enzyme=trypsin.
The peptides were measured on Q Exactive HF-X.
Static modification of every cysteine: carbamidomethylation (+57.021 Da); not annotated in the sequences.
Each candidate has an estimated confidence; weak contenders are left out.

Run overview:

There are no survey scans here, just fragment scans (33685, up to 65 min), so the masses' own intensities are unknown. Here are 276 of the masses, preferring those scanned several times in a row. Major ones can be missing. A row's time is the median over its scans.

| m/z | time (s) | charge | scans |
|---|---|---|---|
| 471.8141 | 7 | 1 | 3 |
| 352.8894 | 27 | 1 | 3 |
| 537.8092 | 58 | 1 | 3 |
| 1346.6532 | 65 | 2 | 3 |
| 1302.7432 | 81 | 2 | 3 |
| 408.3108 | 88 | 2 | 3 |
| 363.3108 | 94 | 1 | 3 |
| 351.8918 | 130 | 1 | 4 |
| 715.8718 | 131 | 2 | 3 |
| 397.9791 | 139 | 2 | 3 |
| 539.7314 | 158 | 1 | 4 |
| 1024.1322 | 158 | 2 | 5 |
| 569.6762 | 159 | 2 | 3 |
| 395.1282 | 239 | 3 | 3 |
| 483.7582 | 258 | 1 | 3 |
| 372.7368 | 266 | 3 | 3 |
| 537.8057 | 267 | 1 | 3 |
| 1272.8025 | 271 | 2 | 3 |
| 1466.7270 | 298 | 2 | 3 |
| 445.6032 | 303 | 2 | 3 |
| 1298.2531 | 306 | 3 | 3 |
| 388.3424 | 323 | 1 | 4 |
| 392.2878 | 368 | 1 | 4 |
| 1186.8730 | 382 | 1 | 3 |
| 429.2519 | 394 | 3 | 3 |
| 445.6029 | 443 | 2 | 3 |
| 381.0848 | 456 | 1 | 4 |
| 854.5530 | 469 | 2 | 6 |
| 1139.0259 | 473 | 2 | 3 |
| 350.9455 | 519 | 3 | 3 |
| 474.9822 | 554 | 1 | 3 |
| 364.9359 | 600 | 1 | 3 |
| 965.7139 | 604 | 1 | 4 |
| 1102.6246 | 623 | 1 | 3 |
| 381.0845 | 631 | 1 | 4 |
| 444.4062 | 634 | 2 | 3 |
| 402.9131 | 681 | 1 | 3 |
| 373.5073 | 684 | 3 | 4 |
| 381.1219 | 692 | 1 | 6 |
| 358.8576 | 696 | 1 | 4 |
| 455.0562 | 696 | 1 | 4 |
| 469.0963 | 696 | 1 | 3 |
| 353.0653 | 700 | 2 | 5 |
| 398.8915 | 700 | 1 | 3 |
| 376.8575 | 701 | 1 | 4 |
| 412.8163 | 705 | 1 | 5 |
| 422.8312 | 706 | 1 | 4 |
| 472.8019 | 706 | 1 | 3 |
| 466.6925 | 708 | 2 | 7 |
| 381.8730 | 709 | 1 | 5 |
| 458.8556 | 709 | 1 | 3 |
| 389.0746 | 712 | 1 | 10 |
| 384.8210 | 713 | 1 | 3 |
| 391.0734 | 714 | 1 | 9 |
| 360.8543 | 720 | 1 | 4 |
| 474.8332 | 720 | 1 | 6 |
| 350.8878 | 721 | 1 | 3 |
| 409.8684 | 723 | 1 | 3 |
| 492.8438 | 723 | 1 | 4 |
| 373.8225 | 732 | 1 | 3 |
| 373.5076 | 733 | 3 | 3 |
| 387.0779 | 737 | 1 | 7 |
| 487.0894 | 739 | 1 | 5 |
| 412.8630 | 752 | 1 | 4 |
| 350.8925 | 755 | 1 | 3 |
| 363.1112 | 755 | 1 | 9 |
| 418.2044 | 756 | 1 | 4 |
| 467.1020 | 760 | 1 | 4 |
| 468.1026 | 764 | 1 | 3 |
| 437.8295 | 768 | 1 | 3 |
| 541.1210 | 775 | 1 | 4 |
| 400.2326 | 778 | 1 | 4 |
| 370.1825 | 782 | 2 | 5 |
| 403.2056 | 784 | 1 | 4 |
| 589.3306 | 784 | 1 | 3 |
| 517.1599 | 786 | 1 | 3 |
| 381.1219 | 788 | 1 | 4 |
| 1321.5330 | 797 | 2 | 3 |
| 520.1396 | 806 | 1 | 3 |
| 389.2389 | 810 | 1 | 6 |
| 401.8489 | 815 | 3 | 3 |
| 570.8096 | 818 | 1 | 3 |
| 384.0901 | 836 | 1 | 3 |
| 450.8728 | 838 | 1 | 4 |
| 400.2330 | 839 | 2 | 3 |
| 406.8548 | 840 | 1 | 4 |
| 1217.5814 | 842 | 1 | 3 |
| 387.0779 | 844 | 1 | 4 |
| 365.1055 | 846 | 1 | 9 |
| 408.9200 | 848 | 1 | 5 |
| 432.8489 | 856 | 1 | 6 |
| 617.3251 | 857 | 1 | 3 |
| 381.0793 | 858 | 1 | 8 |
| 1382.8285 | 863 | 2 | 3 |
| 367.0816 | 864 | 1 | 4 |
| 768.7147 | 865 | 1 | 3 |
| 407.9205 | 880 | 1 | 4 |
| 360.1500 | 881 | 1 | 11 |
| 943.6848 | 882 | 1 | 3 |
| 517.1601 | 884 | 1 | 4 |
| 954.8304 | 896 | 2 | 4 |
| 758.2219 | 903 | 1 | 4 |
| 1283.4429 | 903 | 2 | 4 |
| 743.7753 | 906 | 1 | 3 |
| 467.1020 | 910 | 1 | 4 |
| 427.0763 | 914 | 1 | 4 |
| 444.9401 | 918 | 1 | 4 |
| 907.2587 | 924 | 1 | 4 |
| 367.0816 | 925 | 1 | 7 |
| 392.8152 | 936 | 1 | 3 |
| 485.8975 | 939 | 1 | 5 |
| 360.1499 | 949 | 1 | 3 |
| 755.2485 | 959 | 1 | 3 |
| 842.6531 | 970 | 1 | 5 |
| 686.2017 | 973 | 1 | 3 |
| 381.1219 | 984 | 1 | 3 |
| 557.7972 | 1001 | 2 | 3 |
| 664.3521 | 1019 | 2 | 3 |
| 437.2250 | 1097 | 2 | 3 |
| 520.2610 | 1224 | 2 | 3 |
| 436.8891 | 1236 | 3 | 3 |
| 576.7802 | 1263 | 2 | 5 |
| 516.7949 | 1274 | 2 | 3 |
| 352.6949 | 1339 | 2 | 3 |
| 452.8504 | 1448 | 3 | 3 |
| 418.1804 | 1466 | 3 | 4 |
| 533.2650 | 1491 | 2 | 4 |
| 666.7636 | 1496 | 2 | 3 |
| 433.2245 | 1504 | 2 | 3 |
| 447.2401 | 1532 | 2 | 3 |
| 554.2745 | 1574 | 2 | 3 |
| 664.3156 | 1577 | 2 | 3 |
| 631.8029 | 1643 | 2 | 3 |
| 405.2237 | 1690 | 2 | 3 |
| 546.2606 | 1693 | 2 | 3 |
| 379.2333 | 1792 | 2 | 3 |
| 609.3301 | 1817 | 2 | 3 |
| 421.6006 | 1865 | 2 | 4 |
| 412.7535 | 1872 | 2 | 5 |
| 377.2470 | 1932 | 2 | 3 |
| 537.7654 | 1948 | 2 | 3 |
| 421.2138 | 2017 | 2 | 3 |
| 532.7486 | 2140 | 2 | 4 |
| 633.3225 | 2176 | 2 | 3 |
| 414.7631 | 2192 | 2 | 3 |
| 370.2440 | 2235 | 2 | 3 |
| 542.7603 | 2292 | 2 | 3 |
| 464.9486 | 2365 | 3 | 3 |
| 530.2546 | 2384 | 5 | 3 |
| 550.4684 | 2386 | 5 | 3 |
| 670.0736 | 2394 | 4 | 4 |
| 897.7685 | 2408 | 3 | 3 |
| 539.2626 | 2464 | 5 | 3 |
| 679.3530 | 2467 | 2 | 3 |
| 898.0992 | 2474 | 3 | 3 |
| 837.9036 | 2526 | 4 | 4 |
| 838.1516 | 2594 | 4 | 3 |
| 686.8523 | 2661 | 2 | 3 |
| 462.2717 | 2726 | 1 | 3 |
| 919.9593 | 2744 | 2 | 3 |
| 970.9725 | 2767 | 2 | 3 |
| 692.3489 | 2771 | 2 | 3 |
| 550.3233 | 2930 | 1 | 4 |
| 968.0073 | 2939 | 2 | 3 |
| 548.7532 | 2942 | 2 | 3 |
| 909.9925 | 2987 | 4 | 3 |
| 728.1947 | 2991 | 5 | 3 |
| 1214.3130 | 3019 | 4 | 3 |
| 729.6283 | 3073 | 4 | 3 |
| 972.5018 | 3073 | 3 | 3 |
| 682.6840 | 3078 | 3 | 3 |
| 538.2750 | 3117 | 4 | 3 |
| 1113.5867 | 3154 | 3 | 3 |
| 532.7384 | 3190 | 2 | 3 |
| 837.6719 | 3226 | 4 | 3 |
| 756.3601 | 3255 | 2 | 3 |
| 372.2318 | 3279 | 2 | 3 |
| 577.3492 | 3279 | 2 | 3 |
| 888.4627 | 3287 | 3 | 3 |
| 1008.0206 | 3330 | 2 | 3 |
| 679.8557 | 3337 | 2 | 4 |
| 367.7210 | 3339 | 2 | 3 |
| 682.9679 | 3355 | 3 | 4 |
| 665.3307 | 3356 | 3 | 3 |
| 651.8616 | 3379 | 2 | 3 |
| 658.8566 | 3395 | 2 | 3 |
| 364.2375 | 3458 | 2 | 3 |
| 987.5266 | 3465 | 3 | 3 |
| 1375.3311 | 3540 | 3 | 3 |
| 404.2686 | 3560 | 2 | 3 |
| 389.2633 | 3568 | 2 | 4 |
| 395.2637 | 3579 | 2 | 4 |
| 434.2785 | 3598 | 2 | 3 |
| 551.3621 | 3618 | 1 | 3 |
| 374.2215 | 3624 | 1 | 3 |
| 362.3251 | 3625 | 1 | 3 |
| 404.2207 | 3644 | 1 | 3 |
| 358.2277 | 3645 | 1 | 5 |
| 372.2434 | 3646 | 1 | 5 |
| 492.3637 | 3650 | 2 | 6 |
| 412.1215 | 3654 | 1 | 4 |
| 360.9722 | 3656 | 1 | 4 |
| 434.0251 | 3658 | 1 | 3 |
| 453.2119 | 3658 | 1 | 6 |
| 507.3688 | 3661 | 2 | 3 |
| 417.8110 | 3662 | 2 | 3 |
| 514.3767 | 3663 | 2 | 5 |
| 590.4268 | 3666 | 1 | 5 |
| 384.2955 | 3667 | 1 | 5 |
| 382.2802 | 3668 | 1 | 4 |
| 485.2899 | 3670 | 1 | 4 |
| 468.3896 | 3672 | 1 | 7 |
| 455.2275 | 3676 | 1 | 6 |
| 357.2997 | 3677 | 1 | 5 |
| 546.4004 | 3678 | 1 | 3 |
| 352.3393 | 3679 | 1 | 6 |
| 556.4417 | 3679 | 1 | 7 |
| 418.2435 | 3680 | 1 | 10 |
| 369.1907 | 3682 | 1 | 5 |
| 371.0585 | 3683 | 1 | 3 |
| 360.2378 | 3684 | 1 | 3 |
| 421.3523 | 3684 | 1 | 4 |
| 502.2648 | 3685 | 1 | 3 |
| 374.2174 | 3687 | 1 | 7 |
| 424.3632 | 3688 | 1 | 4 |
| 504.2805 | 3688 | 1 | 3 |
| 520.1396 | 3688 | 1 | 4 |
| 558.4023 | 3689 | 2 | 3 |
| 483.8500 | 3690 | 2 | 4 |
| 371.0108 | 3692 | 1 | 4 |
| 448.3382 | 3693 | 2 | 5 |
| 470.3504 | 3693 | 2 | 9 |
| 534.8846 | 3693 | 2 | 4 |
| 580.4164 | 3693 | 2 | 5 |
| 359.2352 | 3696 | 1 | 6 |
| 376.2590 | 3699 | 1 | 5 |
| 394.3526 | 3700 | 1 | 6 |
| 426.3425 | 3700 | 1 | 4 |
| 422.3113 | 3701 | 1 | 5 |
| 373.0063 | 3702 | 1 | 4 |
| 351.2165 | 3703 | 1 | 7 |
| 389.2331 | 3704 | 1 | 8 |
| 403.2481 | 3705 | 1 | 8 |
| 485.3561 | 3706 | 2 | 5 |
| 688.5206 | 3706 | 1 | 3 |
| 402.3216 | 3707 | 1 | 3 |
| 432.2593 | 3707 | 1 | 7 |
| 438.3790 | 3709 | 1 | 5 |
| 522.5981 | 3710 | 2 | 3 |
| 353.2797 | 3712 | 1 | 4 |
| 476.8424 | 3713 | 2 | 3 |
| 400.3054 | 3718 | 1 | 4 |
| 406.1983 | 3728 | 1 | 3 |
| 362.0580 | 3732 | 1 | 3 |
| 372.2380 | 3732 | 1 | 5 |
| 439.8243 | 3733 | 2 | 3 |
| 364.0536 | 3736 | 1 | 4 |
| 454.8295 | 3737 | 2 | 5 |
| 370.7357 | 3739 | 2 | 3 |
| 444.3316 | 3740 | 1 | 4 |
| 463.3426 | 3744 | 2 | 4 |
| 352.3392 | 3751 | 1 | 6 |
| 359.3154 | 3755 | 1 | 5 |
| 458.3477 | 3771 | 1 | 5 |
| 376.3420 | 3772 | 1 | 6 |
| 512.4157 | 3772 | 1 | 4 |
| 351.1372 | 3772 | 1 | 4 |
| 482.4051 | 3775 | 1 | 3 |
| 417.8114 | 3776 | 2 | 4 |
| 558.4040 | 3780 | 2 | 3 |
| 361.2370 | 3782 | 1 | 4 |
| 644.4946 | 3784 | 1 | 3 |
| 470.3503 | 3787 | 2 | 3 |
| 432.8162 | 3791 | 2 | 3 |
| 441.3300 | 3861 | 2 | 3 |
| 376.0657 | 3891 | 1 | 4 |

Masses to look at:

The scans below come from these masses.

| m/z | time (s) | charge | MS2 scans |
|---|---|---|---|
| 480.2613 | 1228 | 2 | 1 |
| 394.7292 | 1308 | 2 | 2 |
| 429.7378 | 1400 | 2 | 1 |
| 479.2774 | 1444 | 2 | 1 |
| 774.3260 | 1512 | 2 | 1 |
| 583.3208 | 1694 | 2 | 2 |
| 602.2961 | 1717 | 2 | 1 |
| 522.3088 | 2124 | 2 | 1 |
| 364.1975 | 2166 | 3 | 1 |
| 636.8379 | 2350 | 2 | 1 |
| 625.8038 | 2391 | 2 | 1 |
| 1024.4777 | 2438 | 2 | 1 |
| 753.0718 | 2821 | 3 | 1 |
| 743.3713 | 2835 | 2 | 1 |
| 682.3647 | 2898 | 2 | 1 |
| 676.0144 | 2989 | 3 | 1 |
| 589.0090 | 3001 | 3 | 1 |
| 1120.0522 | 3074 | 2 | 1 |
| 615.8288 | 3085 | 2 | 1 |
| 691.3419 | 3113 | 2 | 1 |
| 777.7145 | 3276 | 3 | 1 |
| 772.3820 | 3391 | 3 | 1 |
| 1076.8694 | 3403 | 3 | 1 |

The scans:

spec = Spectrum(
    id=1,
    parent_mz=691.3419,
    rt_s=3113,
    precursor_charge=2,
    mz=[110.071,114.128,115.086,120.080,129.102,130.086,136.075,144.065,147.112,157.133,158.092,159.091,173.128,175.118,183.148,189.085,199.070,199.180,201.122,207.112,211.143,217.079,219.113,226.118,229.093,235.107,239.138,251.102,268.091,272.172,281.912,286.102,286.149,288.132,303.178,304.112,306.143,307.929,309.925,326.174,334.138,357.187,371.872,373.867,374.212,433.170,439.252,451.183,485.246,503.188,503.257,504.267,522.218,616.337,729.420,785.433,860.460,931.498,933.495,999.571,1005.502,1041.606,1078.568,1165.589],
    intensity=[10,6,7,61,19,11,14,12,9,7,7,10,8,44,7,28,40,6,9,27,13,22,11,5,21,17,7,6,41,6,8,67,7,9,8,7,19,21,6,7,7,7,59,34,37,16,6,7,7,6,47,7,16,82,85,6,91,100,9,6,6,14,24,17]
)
Fragment ions:
- 175.118: y1
- 303.178: y2
- 374.212: y3
- 503.257: y4
- 616.337: y5
- 729.420: y6
- 860.460: y7
- 931.498: y8
- 1078.568: y9
- 1165.589: y10
- 217.079: b2
- 304.112: b3
- 451.183: b4
- 522.218: b5
- 158.092: y1-NH3
- 286.149: y2-NH3
- 357.187: y3-NH3
- 485.246: y4-H2O
- 199.070: b2-H2O
- 286.102: b3-H2O
- 433.170: b4-H2O
- 189.085: a2
- 207.112: internal SF-CO
- 219.113: internal FA
- 235.107: internal SF
- 288.132: internal SFA-H2O
- 306.143: internal SFA
- 120.080: Imm-F
Likeliest peptide: DTSFAMLLEAQR, probability 0.99

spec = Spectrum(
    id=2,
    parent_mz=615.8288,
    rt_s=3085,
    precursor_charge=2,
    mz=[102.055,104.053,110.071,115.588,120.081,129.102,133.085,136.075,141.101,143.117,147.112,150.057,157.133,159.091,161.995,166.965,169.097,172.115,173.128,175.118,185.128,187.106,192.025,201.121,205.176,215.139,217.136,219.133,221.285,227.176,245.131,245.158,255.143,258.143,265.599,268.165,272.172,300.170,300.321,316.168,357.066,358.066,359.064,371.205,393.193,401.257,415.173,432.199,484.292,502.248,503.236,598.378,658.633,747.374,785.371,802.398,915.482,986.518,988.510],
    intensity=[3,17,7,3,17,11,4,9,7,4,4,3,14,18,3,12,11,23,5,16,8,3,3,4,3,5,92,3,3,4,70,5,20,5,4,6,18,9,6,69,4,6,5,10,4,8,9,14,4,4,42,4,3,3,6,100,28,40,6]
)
Fragment ions:
- 175.118: y1
- 272.172: y2
- 432.199: y3
- 503.236: y4
- 802.398: y6
- 915.482: y7
- 986.518: y8
- 245.131: b2
- 316.168: b3
- 255.143: y2-NH3
- 415.173: y3-NH3
- 785.371: y6-NH3
- 393.193: y6-NH3++
- 217.136: a2
- 157.133: internal LA-CO
- 185.128: internal LA
- 300.170: internal IW
- 371.205: internal AIW
- 484.292: internal LAIW
- 104.053: Imm-M
- 159.091: Imm-W
Likeliest peptide: MLAIWLACPR, probability 0.99

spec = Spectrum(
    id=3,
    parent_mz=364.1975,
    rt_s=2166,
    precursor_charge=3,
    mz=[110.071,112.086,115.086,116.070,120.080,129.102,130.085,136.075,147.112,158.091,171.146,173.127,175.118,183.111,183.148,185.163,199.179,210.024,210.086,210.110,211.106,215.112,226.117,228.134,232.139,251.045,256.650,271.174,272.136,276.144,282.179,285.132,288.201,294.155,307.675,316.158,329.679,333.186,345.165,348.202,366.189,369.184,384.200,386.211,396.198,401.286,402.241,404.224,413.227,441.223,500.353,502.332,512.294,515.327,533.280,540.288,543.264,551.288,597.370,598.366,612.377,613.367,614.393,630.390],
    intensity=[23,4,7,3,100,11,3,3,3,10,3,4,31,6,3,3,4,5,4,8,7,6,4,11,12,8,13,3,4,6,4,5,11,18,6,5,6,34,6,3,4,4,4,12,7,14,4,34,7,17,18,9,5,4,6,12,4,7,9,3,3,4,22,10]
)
Fragment ions:
- 175.118: y1
- 232.139: y2
- 333.186: y3
- 404.224: y4
- 551.288: y5
- 294.155: b3
- 441.223: b4
- 540.288: b5
- 158.091: y1-NH3
- 215.112: y2-NH3
- 316.158: y3-NH3
- 386.211: y4-H2O
- 533.280: y5-H2O
- 276.144: b3-H2O
- 129.102: a2
- 413.227: a4
- 512.294: a5
- 285.132: internal HF
- 384.200: internal VHF
- 110.071: Imm-H
- 112.086: Imm-R-NH3
- 120.080: Imm-F
Likeliest peptide: GVHFVFATGR, probability 0.99

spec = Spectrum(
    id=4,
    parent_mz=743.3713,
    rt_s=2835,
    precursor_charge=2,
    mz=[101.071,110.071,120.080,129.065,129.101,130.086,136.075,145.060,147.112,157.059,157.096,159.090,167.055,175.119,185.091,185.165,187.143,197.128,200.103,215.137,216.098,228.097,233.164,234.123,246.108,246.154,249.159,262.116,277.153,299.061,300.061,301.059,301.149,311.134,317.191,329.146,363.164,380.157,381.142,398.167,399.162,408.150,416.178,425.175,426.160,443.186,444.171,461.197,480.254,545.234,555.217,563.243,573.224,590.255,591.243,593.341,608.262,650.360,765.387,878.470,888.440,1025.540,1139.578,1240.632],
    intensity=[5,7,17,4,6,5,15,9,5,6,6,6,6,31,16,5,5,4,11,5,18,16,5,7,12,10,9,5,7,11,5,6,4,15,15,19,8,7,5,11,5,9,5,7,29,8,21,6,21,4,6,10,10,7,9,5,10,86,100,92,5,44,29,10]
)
Fragment ions:
- 175.119: y1
- 246.154: y2
- 317.191: y3
- 480.254: y4
- 593.341: y5
- 650.360: y6
- 765.387: y7
- 878.470: y8
- 1025.540: y9
- 1139.578: y10
- 1240.632: y11
- 145.060: b2
- 246.108: b3
- 461.197: b5
- 608.262: b6
- 228.097: b3-H2O
- 329.146: b4-H2O
- 443.186: b5-H2O
- 444.171: b5-NH3
- 590.255: b6-H2O
- 591.243: b6-NH3
- 216.098: internal TN
- 234.123: internal NF-CO
- 249.159: internal LY-CO
- 262.116: internal NF
- 277.153: internal LY
- 363.164: internal TNF
- 120.080: Imm-F
- 136.075: Imm-Y
Likeliest peptide: SGTTNFIDGLYAAR, probability 0.99

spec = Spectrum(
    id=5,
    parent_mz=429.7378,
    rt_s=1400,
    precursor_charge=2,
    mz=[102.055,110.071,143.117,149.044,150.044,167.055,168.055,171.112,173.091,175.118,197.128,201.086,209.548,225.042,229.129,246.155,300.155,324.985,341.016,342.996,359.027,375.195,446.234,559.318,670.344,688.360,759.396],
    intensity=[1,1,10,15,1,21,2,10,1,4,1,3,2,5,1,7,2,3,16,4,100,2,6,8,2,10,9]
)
Fragment ions:
- 175.118: y1
- 246.155: y2
- 375.195: y3
- 446.234: y4
- 559.318: y5
- 688.360: y6
- 759.396: y7
- 171.112: b2
- 300.155: b3
- 229.129: y2-NH3
- 670.344: y6-H2O
- 143.117: a2
- 102.055: Imm-E
Likeliest peptide: VAELAEAR, probability 0.99

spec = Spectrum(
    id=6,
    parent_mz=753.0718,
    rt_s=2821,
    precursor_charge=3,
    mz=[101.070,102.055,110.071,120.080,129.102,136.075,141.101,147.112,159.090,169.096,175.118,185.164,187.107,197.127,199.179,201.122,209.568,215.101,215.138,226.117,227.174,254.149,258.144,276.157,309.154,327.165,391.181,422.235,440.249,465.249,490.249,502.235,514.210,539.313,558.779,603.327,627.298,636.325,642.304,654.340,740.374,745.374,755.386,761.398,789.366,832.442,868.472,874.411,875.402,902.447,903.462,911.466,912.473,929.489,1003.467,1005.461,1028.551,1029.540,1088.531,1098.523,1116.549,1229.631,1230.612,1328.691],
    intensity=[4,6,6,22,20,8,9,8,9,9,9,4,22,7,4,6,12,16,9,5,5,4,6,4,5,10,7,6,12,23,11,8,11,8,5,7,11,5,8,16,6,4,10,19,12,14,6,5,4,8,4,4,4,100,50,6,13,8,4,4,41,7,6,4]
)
Fragment ions:
- 147.112: y1
- 276.157: y2
- 391.181: y3
- 490.249: y4
- 603.327: y5
- 761.398: y7
- 832.442: y8
- 929.489: y9
- 465.249: y9++
- 1028.551: y10
- 215.101: b2
- 745.374: b7
- 874.411: b8
- 1003.467: b9
- 502.235: b9++
- 1116.549: b10
- 558.779: b10++
- 1229.631: b11
- 1328.691: b12
- 129.102: y1-H2O
- 258.144: y2-H2O
- 911.466: y9-H2O
- 912.473: y9-NH3
- 1098.523: b10-H2O
- 740.374: b14-NH3++
- 187.107: a2
- 141.101: internal PA-CO
- 169.096: internal PA
- 197.127: internal VP
- 199.179: internal II-CO
- 215.138: internal TL
- 226.117: internal PAG
- 227.174: internal II
- 327.165: internal PAGT
- 440.249: internal PAGTL
- 514.210: internal PGTEE
- 539.313: internal PAGTLV
- 627.298: internal PGTEEI
- 102.055: Imm-E
- 120.080: Imm-F
Likeliest peptide: DVFKPGTEEIIVPAGTLVDEK, probability 0.99

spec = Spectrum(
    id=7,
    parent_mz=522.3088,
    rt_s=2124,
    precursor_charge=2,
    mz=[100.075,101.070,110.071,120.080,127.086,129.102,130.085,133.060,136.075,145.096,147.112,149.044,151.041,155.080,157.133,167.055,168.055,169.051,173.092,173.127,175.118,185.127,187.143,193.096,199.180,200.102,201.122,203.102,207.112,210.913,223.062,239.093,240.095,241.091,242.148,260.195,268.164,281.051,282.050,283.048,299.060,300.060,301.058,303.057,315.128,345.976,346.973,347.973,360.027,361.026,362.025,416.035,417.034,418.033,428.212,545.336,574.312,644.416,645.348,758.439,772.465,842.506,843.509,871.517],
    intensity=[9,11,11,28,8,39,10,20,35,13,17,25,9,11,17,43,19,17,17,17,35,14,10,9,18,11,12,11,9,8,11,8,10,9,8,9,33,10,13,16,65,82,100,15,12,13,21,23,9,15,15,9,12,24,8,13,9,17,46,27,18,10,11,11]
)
Fragment ions:
- 147.112: y1
- 574.312: y5
- 645.348: y6
- 758.439: y7
- 871.517: y8
- 173.092: b2
- 129.102: y1-H2O
- 130.085: y1-NH3
- 201.122: y2-NH3
- 155.080: b2-H2O
- 268.164: b3-H2O
- 145.096: a2
Likeliest peptide: ATLIAENLAK, probability 0.99

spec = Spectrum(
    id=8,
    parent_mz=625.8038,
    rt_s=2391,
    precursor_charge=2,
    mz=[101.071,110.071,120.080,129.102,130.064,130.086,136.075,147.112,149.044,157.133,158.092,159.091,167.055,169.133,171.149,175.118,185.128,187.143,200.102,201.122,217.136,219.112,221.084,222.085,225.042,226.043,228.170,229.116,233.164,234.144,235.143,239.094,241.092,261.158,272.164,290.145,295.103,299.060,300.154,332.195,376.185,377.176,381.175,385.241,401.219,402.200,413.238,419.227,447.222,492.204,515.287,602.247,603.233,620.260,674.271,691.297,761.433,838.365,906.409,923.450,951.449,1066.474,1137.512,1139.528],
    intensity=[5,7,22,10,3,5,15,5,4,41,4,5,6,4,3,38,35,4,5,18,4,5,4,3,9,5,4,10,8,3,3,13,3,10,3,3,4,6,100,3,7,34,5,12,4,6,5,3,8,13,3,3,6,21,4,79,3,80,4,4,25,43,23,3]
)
Fragment ions:
- 175.118: y1
- 290.145: y2
- 377.176: y3
- 492.204: y4
- 620.260: y5
- 691.297: y6
- 838.365: y7
- 951.449: y8
- 1066.474: y9
- 1137.512: y10
- 185.128: b2
- 300.154: b3
- 413.238: b4
- 158.092: y1-NH3
- 602.247: y5-H2O
- 603.233: y5-NH3
- 674.271: y6-NH3
- 157.133: a2
- 385.241: a4
- 200.102: internal AQ
- 201.122: internal DL-CO
- 219.112: internal FA
- 229.116: internal DL
- 233.164: internal LF-CO
- 261.158: internal LF
- 332.195: internal LFA
- 376.185: internal DLF
- 447.222: internal ADLF
- 101.071: Imm-Q
- 120.080: Imm-F
Likeliest peptide: IADLFAQDSDR, probability 0.99

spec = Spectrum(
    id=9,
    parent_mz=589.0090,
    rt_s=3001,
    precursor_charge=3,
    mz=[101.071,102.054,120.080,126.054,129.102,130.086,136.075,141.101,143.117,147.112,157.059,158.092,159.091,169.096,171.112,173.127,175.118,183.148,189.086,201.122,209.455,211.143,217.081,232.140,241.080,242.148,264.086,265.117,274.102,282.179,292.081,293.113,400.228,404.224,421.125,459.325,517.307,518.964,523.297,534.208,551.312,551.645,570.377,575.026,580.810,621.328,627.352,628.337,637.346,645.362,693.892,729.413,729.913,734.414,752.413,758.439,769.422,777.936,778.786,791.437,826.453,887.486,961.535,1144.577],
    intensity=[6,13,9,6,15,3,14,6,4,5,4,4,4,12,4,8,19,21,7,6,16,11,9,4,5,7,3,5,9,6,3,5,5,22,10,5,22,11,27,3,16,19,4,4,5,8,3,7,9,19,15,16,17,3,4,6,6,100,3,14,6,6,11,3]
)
Fragment ions:
- 175.118: y1
- 400.228: y3
- 523.297: y8++
- 580.810: y9++
- 637.346: y10++
- 693.892: y11++
- 729.413: y12++
- 777.936: y13++
- 518.964: y13+++
- 551.312: y14+++
- 211.143: b2
- 158.092: y1-NH3
- 752.413: y6-NH3
- 769.422: y13-NH3++
- 183.148: a2
- 141.101: internal PA-CO
- 169.096: internal PA
- 282.179: internal PAL
- 101.071: Imm-Q
- 136.075: Imm-Y
- 551.645: y14+++ 13C
- 729.913: y12++ 13C
Likeliest peptide: LPPALLDYLVNRPQR, probability 0.99

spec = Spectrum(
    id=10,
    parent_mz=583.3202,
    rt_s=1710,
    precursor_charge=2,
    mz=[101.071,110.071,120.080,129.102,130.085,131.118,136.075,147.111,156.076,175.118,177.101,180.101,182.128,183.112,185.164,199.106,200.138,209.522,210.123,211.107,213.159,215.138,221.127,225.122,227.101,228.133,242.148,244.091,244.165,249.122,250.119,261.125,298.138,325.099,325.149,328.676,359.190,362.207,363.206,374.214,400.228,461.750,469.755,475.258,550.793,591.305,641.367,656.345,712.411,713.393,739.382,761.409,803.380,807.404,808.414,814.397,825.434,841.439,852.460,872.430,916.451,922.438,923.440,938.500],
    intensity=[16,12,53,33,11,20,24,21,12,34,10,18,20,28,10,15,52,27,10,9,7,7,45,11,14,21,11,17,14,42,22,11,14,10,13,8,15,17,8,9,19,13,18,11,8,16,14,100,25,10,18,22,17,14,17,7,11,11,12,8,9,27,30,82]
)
Fragment ions:
- 175.118: y1
- 400.228: y3
- 641.367: y5
- 712.411: y6
- 841.439: y7
- 938.500: y8
- 469.755: y8++
- 228.133: b2
- 210.123: b2-H2O
- 211.107: b2-NH3
- 101.071: a1
- 200.138: a2
- 298.138: internal PEA
Likeliest peptide: QVPEALQPQR, probability 0.99

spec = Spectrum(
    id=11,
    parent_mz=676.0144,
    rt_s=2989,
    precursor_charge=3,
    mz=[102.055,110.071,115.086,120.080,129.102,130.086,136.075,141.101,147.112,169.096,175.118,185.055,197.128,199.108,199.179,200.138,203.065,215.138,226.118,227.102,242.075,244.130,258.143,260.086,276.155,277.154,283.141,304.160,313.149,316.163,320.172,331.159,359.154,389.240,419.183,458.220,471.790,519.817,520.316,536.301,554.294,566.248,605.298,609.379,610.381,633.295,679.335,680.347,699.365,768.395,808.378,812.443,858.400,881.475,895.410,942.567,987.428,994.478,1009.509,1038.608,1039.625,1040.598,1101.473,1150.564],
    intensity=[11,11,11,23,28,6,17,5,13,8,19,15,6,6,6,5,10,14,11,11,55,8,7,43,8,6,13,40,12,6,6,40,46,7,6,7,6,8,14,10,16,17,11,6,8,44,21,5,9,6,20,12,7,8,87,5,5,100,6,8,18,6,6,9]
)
Fragment ions:
- 147.112: y1
- 276.155: y2
- 389.240: y3
- 536.301: y4
- 699.365: y5
- 812.443: y6
- 320.172: b2
- 633.295: b5
- 858.400: b7
- 987.428: b8
- 1101.473: b9
- 129.102: y1-H2O
- 130.086: y1-NH3
- 258.143: y2-H2O
- 605.298: a5
- 102.055: Imm-E
- 120.080: Imm-F
- 136.075: Imm-Y
Likeliest peptide: RYPSEPQENILYFIEK, probability 0.99
Looks chimeric with: DSGVVSELFDER, charge 2, m/z 676.82; its peaks: y1 175.118, b2 203.065, b3 260.086, y2 304.160, b4 359.154, y3 419.183, b5 458.220, y5 679.335, y6 808.378, y7 895.410, y8 994.478, y10 1150.564

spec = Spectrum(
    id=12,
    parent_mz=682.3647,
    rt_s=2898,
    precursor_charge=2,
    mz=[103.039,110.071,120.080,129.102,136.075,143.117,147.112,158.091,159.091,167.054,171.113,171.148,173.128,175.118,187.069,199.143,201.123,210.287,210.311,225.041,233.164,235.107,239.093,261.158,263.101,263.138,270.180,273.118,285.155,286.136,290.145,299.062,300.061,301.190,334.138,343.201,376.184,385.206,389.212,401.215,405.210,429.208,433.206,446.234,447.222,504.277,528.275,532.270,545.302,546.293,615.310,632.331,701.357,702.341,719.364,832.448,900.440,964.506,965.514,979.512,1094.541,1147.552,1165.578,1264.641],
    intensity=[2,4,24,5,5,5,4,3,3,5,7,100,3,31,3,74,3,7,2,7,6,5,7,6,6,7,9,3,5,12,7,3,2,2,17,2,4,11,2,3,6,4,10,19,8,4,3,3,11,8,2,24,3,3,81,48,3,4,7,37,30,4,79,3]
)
Fragment ions:
- 175.118: y1
- 290.145: y2
- 389.212: y3
- 446.234: y4
- 545.302: y5
- 632.331: y6
- 719.364: y7
- 832.448: y8
- 979.512: y9
- 1094.541: y10
- 1165.578: y11
- 1264.641: y12
- 199.143: b2
- 270.180: b3
- 385.206: b4
- 532.270: b5
- 158.091: y1-NH3
- 273.118: y2-NH3
- 429.208: y4-NH3
- 528.275: y5-NH3
- 615.310: y6-NH3
- 701.357: y7-H2O
- 702.341: y7-NH3
- 171.148: a2
- 504.277: a5
- 143.117: internal VA-CO
- 171.113: internal VA
- 173.128: internal LS-CO
- 187.069: internal AD
- 201.123: internal LS
- 233.164: internal FL-CO
- 235.107: internal DF-CO
- 261.158: internal FL
- 263.101: internal DF
- 286.136: internal VAD
- 334.138: internal ADF
- 376.184: internal DFL
- 433.206: internal VADF
- 447.222: internal ADFL
- 120.080: Imm-F
Likeliest peptide: VVADFLSSVGVDR, probability 0.99

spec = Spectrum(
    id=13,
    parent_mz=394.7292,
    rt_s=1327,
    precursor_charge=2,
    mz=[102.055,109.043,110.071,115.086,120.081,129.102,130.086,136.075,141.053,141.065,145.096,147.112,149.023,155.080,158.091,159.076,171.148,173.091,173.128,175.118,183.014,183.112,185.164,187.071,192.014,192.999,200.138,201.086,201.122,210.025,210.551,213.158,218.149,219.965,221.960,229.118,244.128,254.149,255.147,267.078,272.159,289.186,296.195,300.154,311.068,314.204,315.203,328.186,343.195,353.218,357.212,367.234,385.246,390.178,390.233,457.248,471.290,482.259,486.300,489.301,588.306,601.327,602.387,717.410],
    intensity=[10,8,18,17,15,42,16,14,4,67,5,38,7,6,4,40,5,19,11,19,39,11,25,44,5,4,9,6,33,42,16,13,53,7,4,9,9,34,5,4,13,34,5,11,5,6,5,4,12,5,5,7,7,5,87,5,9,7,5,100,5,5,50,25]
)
Fragment ions:
- 147.112: y1
- 218.149: y2
- 289.186: y3
- 390.233: y4
- 489.301: y5
- 602.387: y6
- 717.410: y7
- 187.071: b2
- 300.154: b3
- 129.102: y1-H2O
- 130.086: y1-NH3
- 200.138: y2-H2O
- 201.122: y2-NH3
- 471.290: y5-H2O
- 482.259: b5-H2O
- 159.076: a2
- 272.159: a3
- 145.096: internal TA-CO
- 155.080: internal TA-H2O
- 173.091: internal TA
- 185.164: internal IV-CO
- 213.158: internal IV
- 229.118: internal DI
- 244.128: internal TAA
- 296.195: internal IVT-H2O
- 314.204: internal IVT
- 328.186: internal DIV
- 343.195: internal VTAA
Likeliest peptide: ADIVTAAK, probability 0.99

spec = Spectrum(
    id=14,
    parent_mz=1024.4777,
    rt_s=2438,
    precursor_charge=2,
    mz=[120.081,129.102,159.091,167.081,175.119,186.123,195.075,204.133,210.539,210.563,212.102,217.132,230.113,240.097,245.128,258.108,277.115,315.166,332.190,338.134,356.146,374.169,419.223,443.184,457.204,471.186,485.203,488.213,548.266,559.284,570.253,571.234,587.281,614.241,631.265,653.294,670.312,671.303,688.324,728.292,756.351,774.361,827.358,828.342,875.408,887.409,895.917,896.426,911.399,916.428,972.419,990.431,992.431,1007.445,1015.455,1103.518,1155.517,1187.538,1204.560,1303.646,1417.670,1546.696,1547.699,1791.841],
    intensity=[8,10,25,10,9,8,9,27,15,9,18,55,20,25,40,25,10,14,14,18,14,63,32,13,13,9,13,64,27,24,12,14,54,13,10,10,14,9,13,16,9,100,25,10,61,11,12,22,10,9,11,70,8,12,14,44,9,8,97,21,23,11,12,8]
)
Fragment ions:
- 204.133: y2
- 332.190: y3
- 419.223: y4
- 548.266: y5
- 774.361: y7
- 875.408: y8
- 990.431: y9
- 1103.518: y10
- 1204.560: y11
- 1303.646: y12
- 1417.670: y13
- 1546.696: y14
- 895.917: y16++
- 258.108: b2
- 631.265: b5
- 129.102: y1-H2O
- 186.123: y2-H2O
- 315.166: y3-NH3
- 756.351: y7-H2O
- 972.419: y9-H2O
- 1187.538: y11-NH3
- 887.409: y16-NH3++
- 240.097: b2-H2O
- 338.134: b3-NH3
- 485.203: b4-NH3
- 614.241: b5-NH3
- 728.292: b6-NH3
- 827.358: b7-NH3
- 1155.517: b10-H2O
- 230.113: a2
- 1015.455: parent-H2O++
- 217.132: internal PF-CO
- 245.128: internal PF
- 277.115: internal FE
- 356.146: internal PEE
- 374.169: internal EPF
- 488.213: internal PFEN
- 571.234: internal PEESQ
- 587.281: internal PFENV
- 688.324: internal PFENVT
- 120.081: Imm-F
- 896.426: y16++ 13C
- 1547.699: y14 13C
Likeliest peptide: QEPFENVTIDTPEESQGK, probability 0.99

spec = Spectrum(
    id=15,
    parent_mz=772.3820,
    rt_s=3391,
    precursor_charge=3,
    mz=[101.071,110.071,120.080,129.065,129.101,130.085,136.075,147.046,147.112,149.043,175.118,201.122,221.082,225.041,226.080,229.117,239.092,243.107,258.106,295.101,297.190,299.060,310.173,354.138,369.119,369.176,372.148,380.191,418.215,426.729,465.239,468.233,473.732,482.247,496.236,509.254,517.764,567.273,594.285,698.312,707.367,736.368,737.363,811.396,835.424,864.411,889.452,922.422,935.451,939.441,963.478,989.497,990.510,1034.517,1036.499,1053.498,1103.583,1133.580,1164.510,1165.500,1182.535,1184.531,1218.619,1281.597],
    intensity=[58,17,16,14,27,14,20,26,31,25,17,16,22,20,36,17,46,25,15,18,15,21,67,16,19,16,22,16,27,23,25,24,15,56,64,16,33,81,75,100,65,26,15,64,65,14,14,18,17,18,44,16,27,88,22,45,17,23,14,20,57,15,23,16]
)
Fragment ions:
- 147.112: y1
- 310.173: y2
- 496.236: y4
- 567.273: y5
- 698.312: y6
- 811.396: y7
- 1053.498: y9
- 1182.535: y10
- 1281.597: y11
- 465.239: b4
- 594.285: b5
- 707.367: b6
- 835.424: b7
- 418.215: b7++
- 963.478: b8
- 482.247: b8++
- 1034.517: b9
- 517.764: b9++
- 1133.580: b10
- 129.101: y1-H2O
- 130.085: y1-NH3
- 922.422: y8-NH3
- 1165.500: y10-NH3
- 473.732: b8-NH3++
- 509.254: b9-NH3++
- 129.065: internal AG
- 201.122: internal DI-CO
- 229.117: internal DI
- 243.107: internal NQ
- 258.106: internal AGE
- 354.138: internal ENQ-H2O
- 372.148: internal ENQ
- 380.191: internal IHE
- 101.071: Imm-Q
- 110.071: Imm-H
- 136.075: Imm-Y
Likeliest peptide: VDIHEIQQAVENQLMAGEYK, probability 0.99

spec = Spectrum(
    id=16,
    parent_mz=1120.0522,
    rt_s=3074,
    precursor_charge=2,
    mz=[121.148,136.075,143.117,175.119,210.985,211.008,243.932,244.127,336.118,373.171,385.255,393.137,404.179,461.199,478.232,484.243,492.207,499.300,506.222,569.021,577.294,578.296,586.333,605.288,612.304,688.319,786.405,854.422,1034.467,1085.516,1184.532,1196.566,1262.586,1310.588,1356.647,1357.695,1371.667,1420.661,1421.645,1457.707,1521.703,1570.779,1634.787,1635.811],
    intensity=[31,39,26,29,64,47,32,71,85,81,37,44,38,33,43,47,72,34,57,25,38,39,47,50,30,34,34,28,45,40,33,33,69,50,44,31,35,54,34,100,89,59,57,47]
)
Fragment ions:
- 175.119: y1
- 385.255: y3
- 499.300: y4
- 586.333: y5
- 786.405: y7
- 1034.467: y9
- 1262.586: y11
- 1420.661: y13
- 1521.703: y14
- 1634.787: y15
- 506.222: b5
- 605.288: b6
- 1085.516: y10-CH4SO
- 1457.707: y14-CH4SO
- 143.117: a2
- 577.294: a6
- 336.118: internal DGY
- 136.075: Imm-Y
Likeliest peptide: GIDGYVITSALDTM[Oxidation]AESNPLR, probability 0.99

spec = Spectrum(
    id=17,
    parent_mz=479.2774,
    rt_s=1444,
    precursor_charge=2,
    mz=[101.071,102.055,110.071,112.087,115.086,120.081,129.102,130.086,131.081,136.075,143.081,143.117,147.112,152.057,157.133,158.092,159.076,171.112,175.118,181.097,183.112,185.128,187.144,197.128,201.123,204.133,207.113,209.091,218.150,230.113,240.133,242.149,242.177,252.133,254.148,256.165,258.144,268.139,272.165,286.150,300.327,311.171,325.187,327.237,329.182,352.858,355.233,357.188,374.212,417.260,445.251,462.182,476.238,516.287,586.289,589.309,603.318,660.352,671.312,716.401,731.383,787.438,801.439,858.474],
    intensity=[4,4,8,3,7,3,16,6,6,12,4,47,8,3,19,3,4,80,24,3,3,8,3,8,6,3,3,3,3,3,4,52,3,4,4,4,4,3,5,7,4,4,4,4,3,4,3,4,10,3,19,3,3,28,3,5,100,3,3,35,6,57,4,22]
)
Fragment ions:
- 175.118: y1
- 374.212: y3
- 445.251: y4
- 516.287: y5
- 603.318: y6
- 716.401: y7
- 787.438: y8
- 858.474: y9
- 171.112: b2
- 242.149: b3
- 355.233: b4
- 158.092: y1-NH3
- 286.150: y2-NH3
- 357.188: y3-NH3
- 586.289: y6-NH3
- 143.117: a2
- 327.237: a4
- 115.086: internal AA-CO
- 131.081: internal SA-CO
- 143.081: internal AA
- 157.133: internal AL-CO
- 159.076: internal SA
- 183.112: internal LS-H2O
- 185.128: internal AL
- 201.123: internal LS
- 230.113: internal SAA
- 256.165: internal AAL
- 101.071: Imm-Q
- 112.087: Imm-R-NH3
Likeliest peptide: VAALSAAAQR, probability 0.99

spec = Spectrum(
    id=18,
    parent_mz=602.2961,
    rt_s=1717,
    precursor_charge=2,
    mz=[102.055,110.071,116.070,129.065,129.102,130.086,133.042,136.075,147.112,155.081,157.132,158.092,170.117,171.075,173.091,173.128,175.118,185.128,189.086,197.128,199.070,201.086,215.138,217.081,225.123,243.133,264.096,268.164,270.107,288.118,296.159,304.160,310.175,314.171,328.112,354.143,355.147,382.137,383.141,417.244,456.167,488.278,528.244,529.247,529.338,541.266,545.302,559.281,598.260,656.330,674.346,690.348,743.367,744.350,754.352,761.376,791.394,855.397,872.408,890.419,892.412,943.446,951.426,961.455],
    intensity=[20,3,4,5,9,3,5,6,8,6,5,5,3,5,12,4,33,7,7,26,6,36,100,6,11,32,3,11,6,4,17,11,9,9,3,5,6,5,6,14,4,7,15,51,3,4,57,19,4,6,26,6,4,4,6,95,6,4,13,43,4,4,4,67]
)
Fragment ions:
- 175.118: y1
- 304.160: y2
- 417.244: y3
- 488.278: y4
- 545.302: y5
- 674.346: y6
- 761.376: y7
- 890.419: y8
- 961.455: y9
- 243.133: b2
- 314.171: b3
- 158.092: y1-NH3
- 656.330: y6-H2O
- 743.367: y7-H2O
- 744.350: y7-NH3
- 872.408: y8-H2O
- 943.446: y9-H2O
- 225.123: b2-H2O
- 296.159: b3-H2O
- 102.055: a1
- 215.138: a2
- 129.065: internal GA
- 157.132: internal LA-CO
- 173.091: internal AE-CO
- 185.128: internal LA
- 189.086: internal ES-CO
- 199.070: internal ES-H2O
- 201.086: internal AE
- 217.081: internal ES
- 270.107: internal AES-H2O
- 288.118: internal AES
Likeliest peptide: ELAESEGALER, probability 0.99

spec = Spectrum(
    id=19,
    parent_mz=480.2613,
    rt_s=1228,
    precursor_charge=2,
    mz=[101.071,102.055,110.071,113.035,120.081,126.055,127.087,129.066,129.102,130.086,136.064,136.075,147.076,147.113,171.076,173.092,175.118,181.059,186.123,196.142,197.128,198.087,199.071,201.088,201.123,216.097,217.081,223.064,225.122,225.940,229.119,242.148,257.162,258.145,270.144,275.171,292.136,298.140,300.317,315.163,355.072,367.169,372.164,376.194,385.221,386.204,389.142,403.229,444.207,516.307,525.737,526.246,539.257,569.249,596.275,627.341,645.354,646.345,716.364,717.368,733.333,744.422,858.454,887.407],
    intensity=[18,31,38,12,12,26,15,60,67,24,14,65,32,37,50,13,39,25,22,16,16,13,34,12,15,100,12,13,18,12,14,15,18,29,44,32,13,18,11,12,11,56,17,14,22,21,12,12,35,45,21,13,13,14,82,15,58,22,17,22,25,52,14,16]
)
Fragment ions:
- 147.113: y1
- 275.171: y2
- 403.229: y3
- 516.307: y4
- 645.354: y5
- 744.422: y6
- 216.097: b2
- 315.163: b3
- 444.207: b4
- 129.102: y1-H2O
- 130.086: y1-NH3
- 257.162: y2-H2O
- 258.145: y2-NH3
- 385.221: y3-H2O
- 386.204: y3-NH3
- 627.341: y5-H2O
- 198.087: b2-H2O
- 199.071: b2-NH3
- 298.140: b3-NH3
- 101.071: Imm-Q
- 102.055: Imm-E
Likeliest peptide: TNVELQQK, probability 0.99

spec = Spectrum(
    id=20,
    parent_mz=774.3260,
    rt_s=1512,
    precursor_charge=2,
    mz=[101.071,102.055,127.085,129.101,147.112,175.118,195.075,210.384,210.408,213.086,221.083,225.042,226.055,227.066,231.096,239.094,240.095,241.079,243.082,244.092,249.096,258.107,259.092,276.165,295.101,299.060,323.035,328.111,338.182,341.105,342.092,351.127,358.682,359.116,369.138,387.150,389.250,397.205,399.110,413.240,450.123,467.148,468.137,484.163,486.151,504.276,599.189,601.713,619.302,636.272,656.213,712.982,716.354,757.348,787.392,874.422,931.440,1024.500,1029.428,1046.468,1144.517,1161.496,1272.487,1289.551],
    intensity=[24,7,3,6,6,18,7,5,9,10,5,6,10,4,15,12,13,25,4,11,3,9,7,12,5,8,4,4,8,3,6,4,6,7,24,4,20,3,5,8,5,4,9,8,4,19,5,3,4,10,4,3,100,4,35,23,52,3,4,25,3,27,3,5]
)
Fragment ions:
- 175.118: y1
- 276.165: y2
- 389.250: y3
- 504.276: y4
- 619.302: y5
- 716.354: y6
- 787.392: y7
- 874.422: y8
- 931.440: y9
- 1046.468: y10
- 1161.496: y11
- 1289.551: y12
- 259.092: b2
- 387.150: b3
- 1272.487: b12
- 636.272: y12-H2O++
- 241.079: b2-H2O
- 369.138: b3-H2O
- 484.163: b4-H2O
- 599.189: b5-H2O
- 656.213: b6-H2O
- 102.055: a1
- 231.096: a2
- 213.086: internal PD
- 240.095: internal EQ-H2O
- 244.092: internal QD
- 258.107: internal EQ
- 328.111: internal PDD
- 359.116: internal QDD
- 101.071: Imm-Q
Likeliest peptide: EEQDDGSAPDDITR, probability 0.99

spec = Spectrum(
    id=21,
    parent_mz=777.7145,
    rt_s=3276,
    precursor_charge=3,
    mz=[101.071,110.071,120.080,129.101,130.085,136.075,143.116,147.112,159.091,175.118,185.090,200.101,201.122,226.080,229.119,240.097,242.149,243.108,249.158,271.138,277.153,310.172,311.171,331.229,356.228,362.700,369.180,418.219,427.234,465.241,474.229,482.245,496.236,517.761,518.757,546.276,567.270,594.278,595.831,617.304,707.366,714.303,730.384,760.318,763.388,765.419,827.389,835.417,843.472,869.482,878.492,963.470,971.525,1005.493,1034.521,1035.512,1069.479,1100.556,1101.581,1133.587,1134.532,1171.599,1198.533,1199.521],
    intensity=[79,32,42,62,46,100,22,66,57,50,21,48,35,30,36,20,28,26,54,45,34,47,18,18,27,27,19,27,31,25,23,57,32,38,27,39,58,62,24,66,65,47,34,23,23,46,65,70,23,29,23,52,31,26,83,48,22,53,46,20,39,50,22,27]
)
Against scan 15, this peptide measures about 16.00 Da heavier. Recurring here: that scan's b8++, b9, b9++, b10, y1, y2, y4 and y5. Moved by the same mass: scan 15's y6 to 714.303, y7 to 827.389, y9 to 1069.479, y10 to 1198.533.
Fragment ions:
- 147.112: y1
- 310.172: y2
- 496.236: y4
- 567.270: y5
- 714.303: y6
- 827.389: y7
- 1069.479: y9
- 1198.533: y10
- 465.241: b4
- 594.278: b5
- 707.366: b6
- 835.417: b7
- 418.219: b7++
- 963.470: b8
- 482.245: b8++
- 1034.521: b9
- 517.761: b9++
- 1133.587: b10
- 129.101: y1-H2O
- 130.085: y1-NH3
- 763.388: y7-CH4SO
- 1005.493: y9-CH4SO
- 1134.532: y10-CH4SO
- 101.071: Imm-Q
- 110.071: Imm-H
- 136.075: Imm-Y
Likeliest peptide: VDIHEIQQAVENQLM[Oxidation]AGEYK, probability 0.99

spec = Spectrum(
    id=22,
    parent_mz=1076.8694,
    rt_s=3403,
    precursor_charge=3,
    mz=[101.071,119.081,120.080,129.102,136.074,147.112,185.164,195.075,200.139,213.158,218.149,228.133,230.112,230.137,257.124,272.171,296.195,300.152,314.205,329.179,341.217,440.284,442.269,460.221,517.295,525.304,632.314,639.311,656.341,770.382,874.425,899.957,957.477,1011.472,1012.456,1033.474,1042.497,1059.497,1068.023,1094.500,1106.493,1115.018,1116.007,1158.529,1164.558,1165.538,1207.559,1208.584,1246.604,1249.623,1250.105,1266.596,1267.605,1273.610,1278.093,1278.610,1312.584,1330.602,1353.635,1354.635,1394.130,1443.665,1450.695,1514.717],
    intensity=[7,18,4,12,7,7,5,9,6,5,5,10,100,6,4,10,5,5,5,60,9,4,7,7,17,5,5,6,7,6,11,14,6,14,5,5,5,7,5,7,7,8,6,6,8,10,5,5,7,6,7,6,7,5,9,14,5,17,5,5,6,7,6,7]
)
Fragment ions:
- 147.112: y1
- 218.149: y2
- 517.295: y5
- 632.314: y6
- 874.425: y8
- 1011.472: y9
- 1158.529: y10
- 1330.602: y12
- 1443.665: y13
- 1514.717: y14
- 1115.018: y20++
- 1164.558: y21++
- 1249.623: y23++
- 1278.093: y24++
- 1450.695: y27++
- 230.112: b2
- 329.179: b3
- 442.269: b4
- 129.102: y1-H2O
- 200.139: y2-H2O
- 314.205: y3-NH3
- 1266.596: y12-CH4SO
- 1312.584: y12-H2O
- 1106.493: y20-NH3++
- 525.304: b5-H2O
- 656.341: b6-H2O
- 770.382: b8-H2O
- 185.164: internal VL-CO
- 213.158: internal VL
- 228.133: internal QV
- 257.124: internal QQ
- 300.152: internal DAI
- 341.217: internal QVL
- 101.071: Imm-Q
- 1267.605: y12-CH4SO 13C
Likeliest peptide: TQVLTMGGLVEQQLTDAITAM[Oxidation]HNQDGELAK, probability 0.99

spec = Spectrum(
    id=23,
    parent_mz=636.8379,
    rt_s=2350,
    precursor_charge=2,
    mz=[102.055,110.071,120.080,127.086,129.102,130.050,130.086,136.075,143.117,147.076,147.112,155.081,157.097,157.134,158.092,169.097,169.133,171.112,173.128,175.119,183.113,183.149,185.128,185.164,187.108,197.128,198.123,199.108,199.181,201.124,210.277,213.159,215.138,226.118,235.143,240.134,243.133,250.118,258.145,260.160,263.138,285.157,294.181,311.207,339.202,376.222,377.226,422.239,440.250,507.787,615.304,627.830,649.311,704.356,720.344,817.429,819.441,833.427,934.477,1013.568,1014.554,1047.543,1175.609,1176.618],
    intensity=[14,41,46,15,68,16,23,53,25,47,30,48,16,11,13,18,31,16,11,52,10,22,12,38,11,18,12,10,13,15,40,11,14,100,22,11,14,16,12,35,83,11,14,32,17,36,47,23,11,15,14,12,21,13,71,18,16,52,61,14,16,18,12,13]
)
Fragment ions:
- 175.119: y1
- 649.311: y6
- 720.344: y7
- 833.427: y8
- 934.477: y9
- 1175.609: y12
- 155.081: b2
- 226.118: b3
- 339.202: b4
- 440.250: b5
- 158.092: y1-NH3
- 422.239: b5-H2O
- 127.086: a2
- 198.123: a3
- 311.207: a4
- 627.830: parent-H2O++
- 1176.618: y12 13C
Likeliest peptide: PGALTIATNMAGR, probability 0.99

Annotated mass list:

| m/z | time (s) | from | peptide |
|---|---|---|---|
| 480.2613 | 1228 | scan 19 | TNVELQQK |
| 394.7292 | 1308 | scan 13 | ADIVTAAK |
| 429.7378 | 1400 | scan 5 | VAELAEAR |
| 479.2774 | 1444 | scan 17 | VAALSAAAQR |
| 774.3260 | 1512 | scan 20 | EEQDDGSAPDDITR |
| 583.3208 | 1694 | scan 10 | QVPEALQPQR |
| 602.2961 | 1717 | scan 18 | ELAESEGALER |
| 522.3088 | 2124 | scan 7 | ATLIAENLAK |
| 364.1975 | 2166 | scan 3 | GVHFVFATGR |
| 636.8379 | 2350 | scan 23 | PGALTIATNMAGR |
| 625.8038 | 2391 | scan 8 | IADLFAQDSDR |
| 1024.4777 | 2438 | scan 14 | QEPFENVTIDTPEESQGK |
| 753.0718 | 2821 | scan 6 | DVFKPGTEEIIVPAGTLVDEK |
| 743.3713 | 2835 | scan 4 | SGTTNFIDGLYAAR |
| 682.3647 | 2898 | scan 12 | VVADFLSSVGVDR |
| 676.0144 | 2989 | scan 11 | RYPSEPQENILYFIEK |
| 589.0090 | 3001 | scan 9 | LPPALLDYLVNRPQR |
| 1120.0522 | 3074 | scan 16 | GIDGYVITSALDTM[Oxidation]AESNPLR |
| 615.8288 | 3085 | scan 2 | MLAIWLACPR |
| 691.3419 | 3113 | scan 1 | DTSFAMLLEAQR |
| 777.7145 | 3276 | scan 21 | VDIHEIQQAVENQLM[Oxidation]AGEYK |
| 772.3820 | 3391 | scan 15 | VDIHEIQQAVENQLMAGEYK |
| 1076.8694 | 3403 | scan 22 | TQVLTMGGLVEQQLTDAITAM[Oxidation]HNQDGELAK |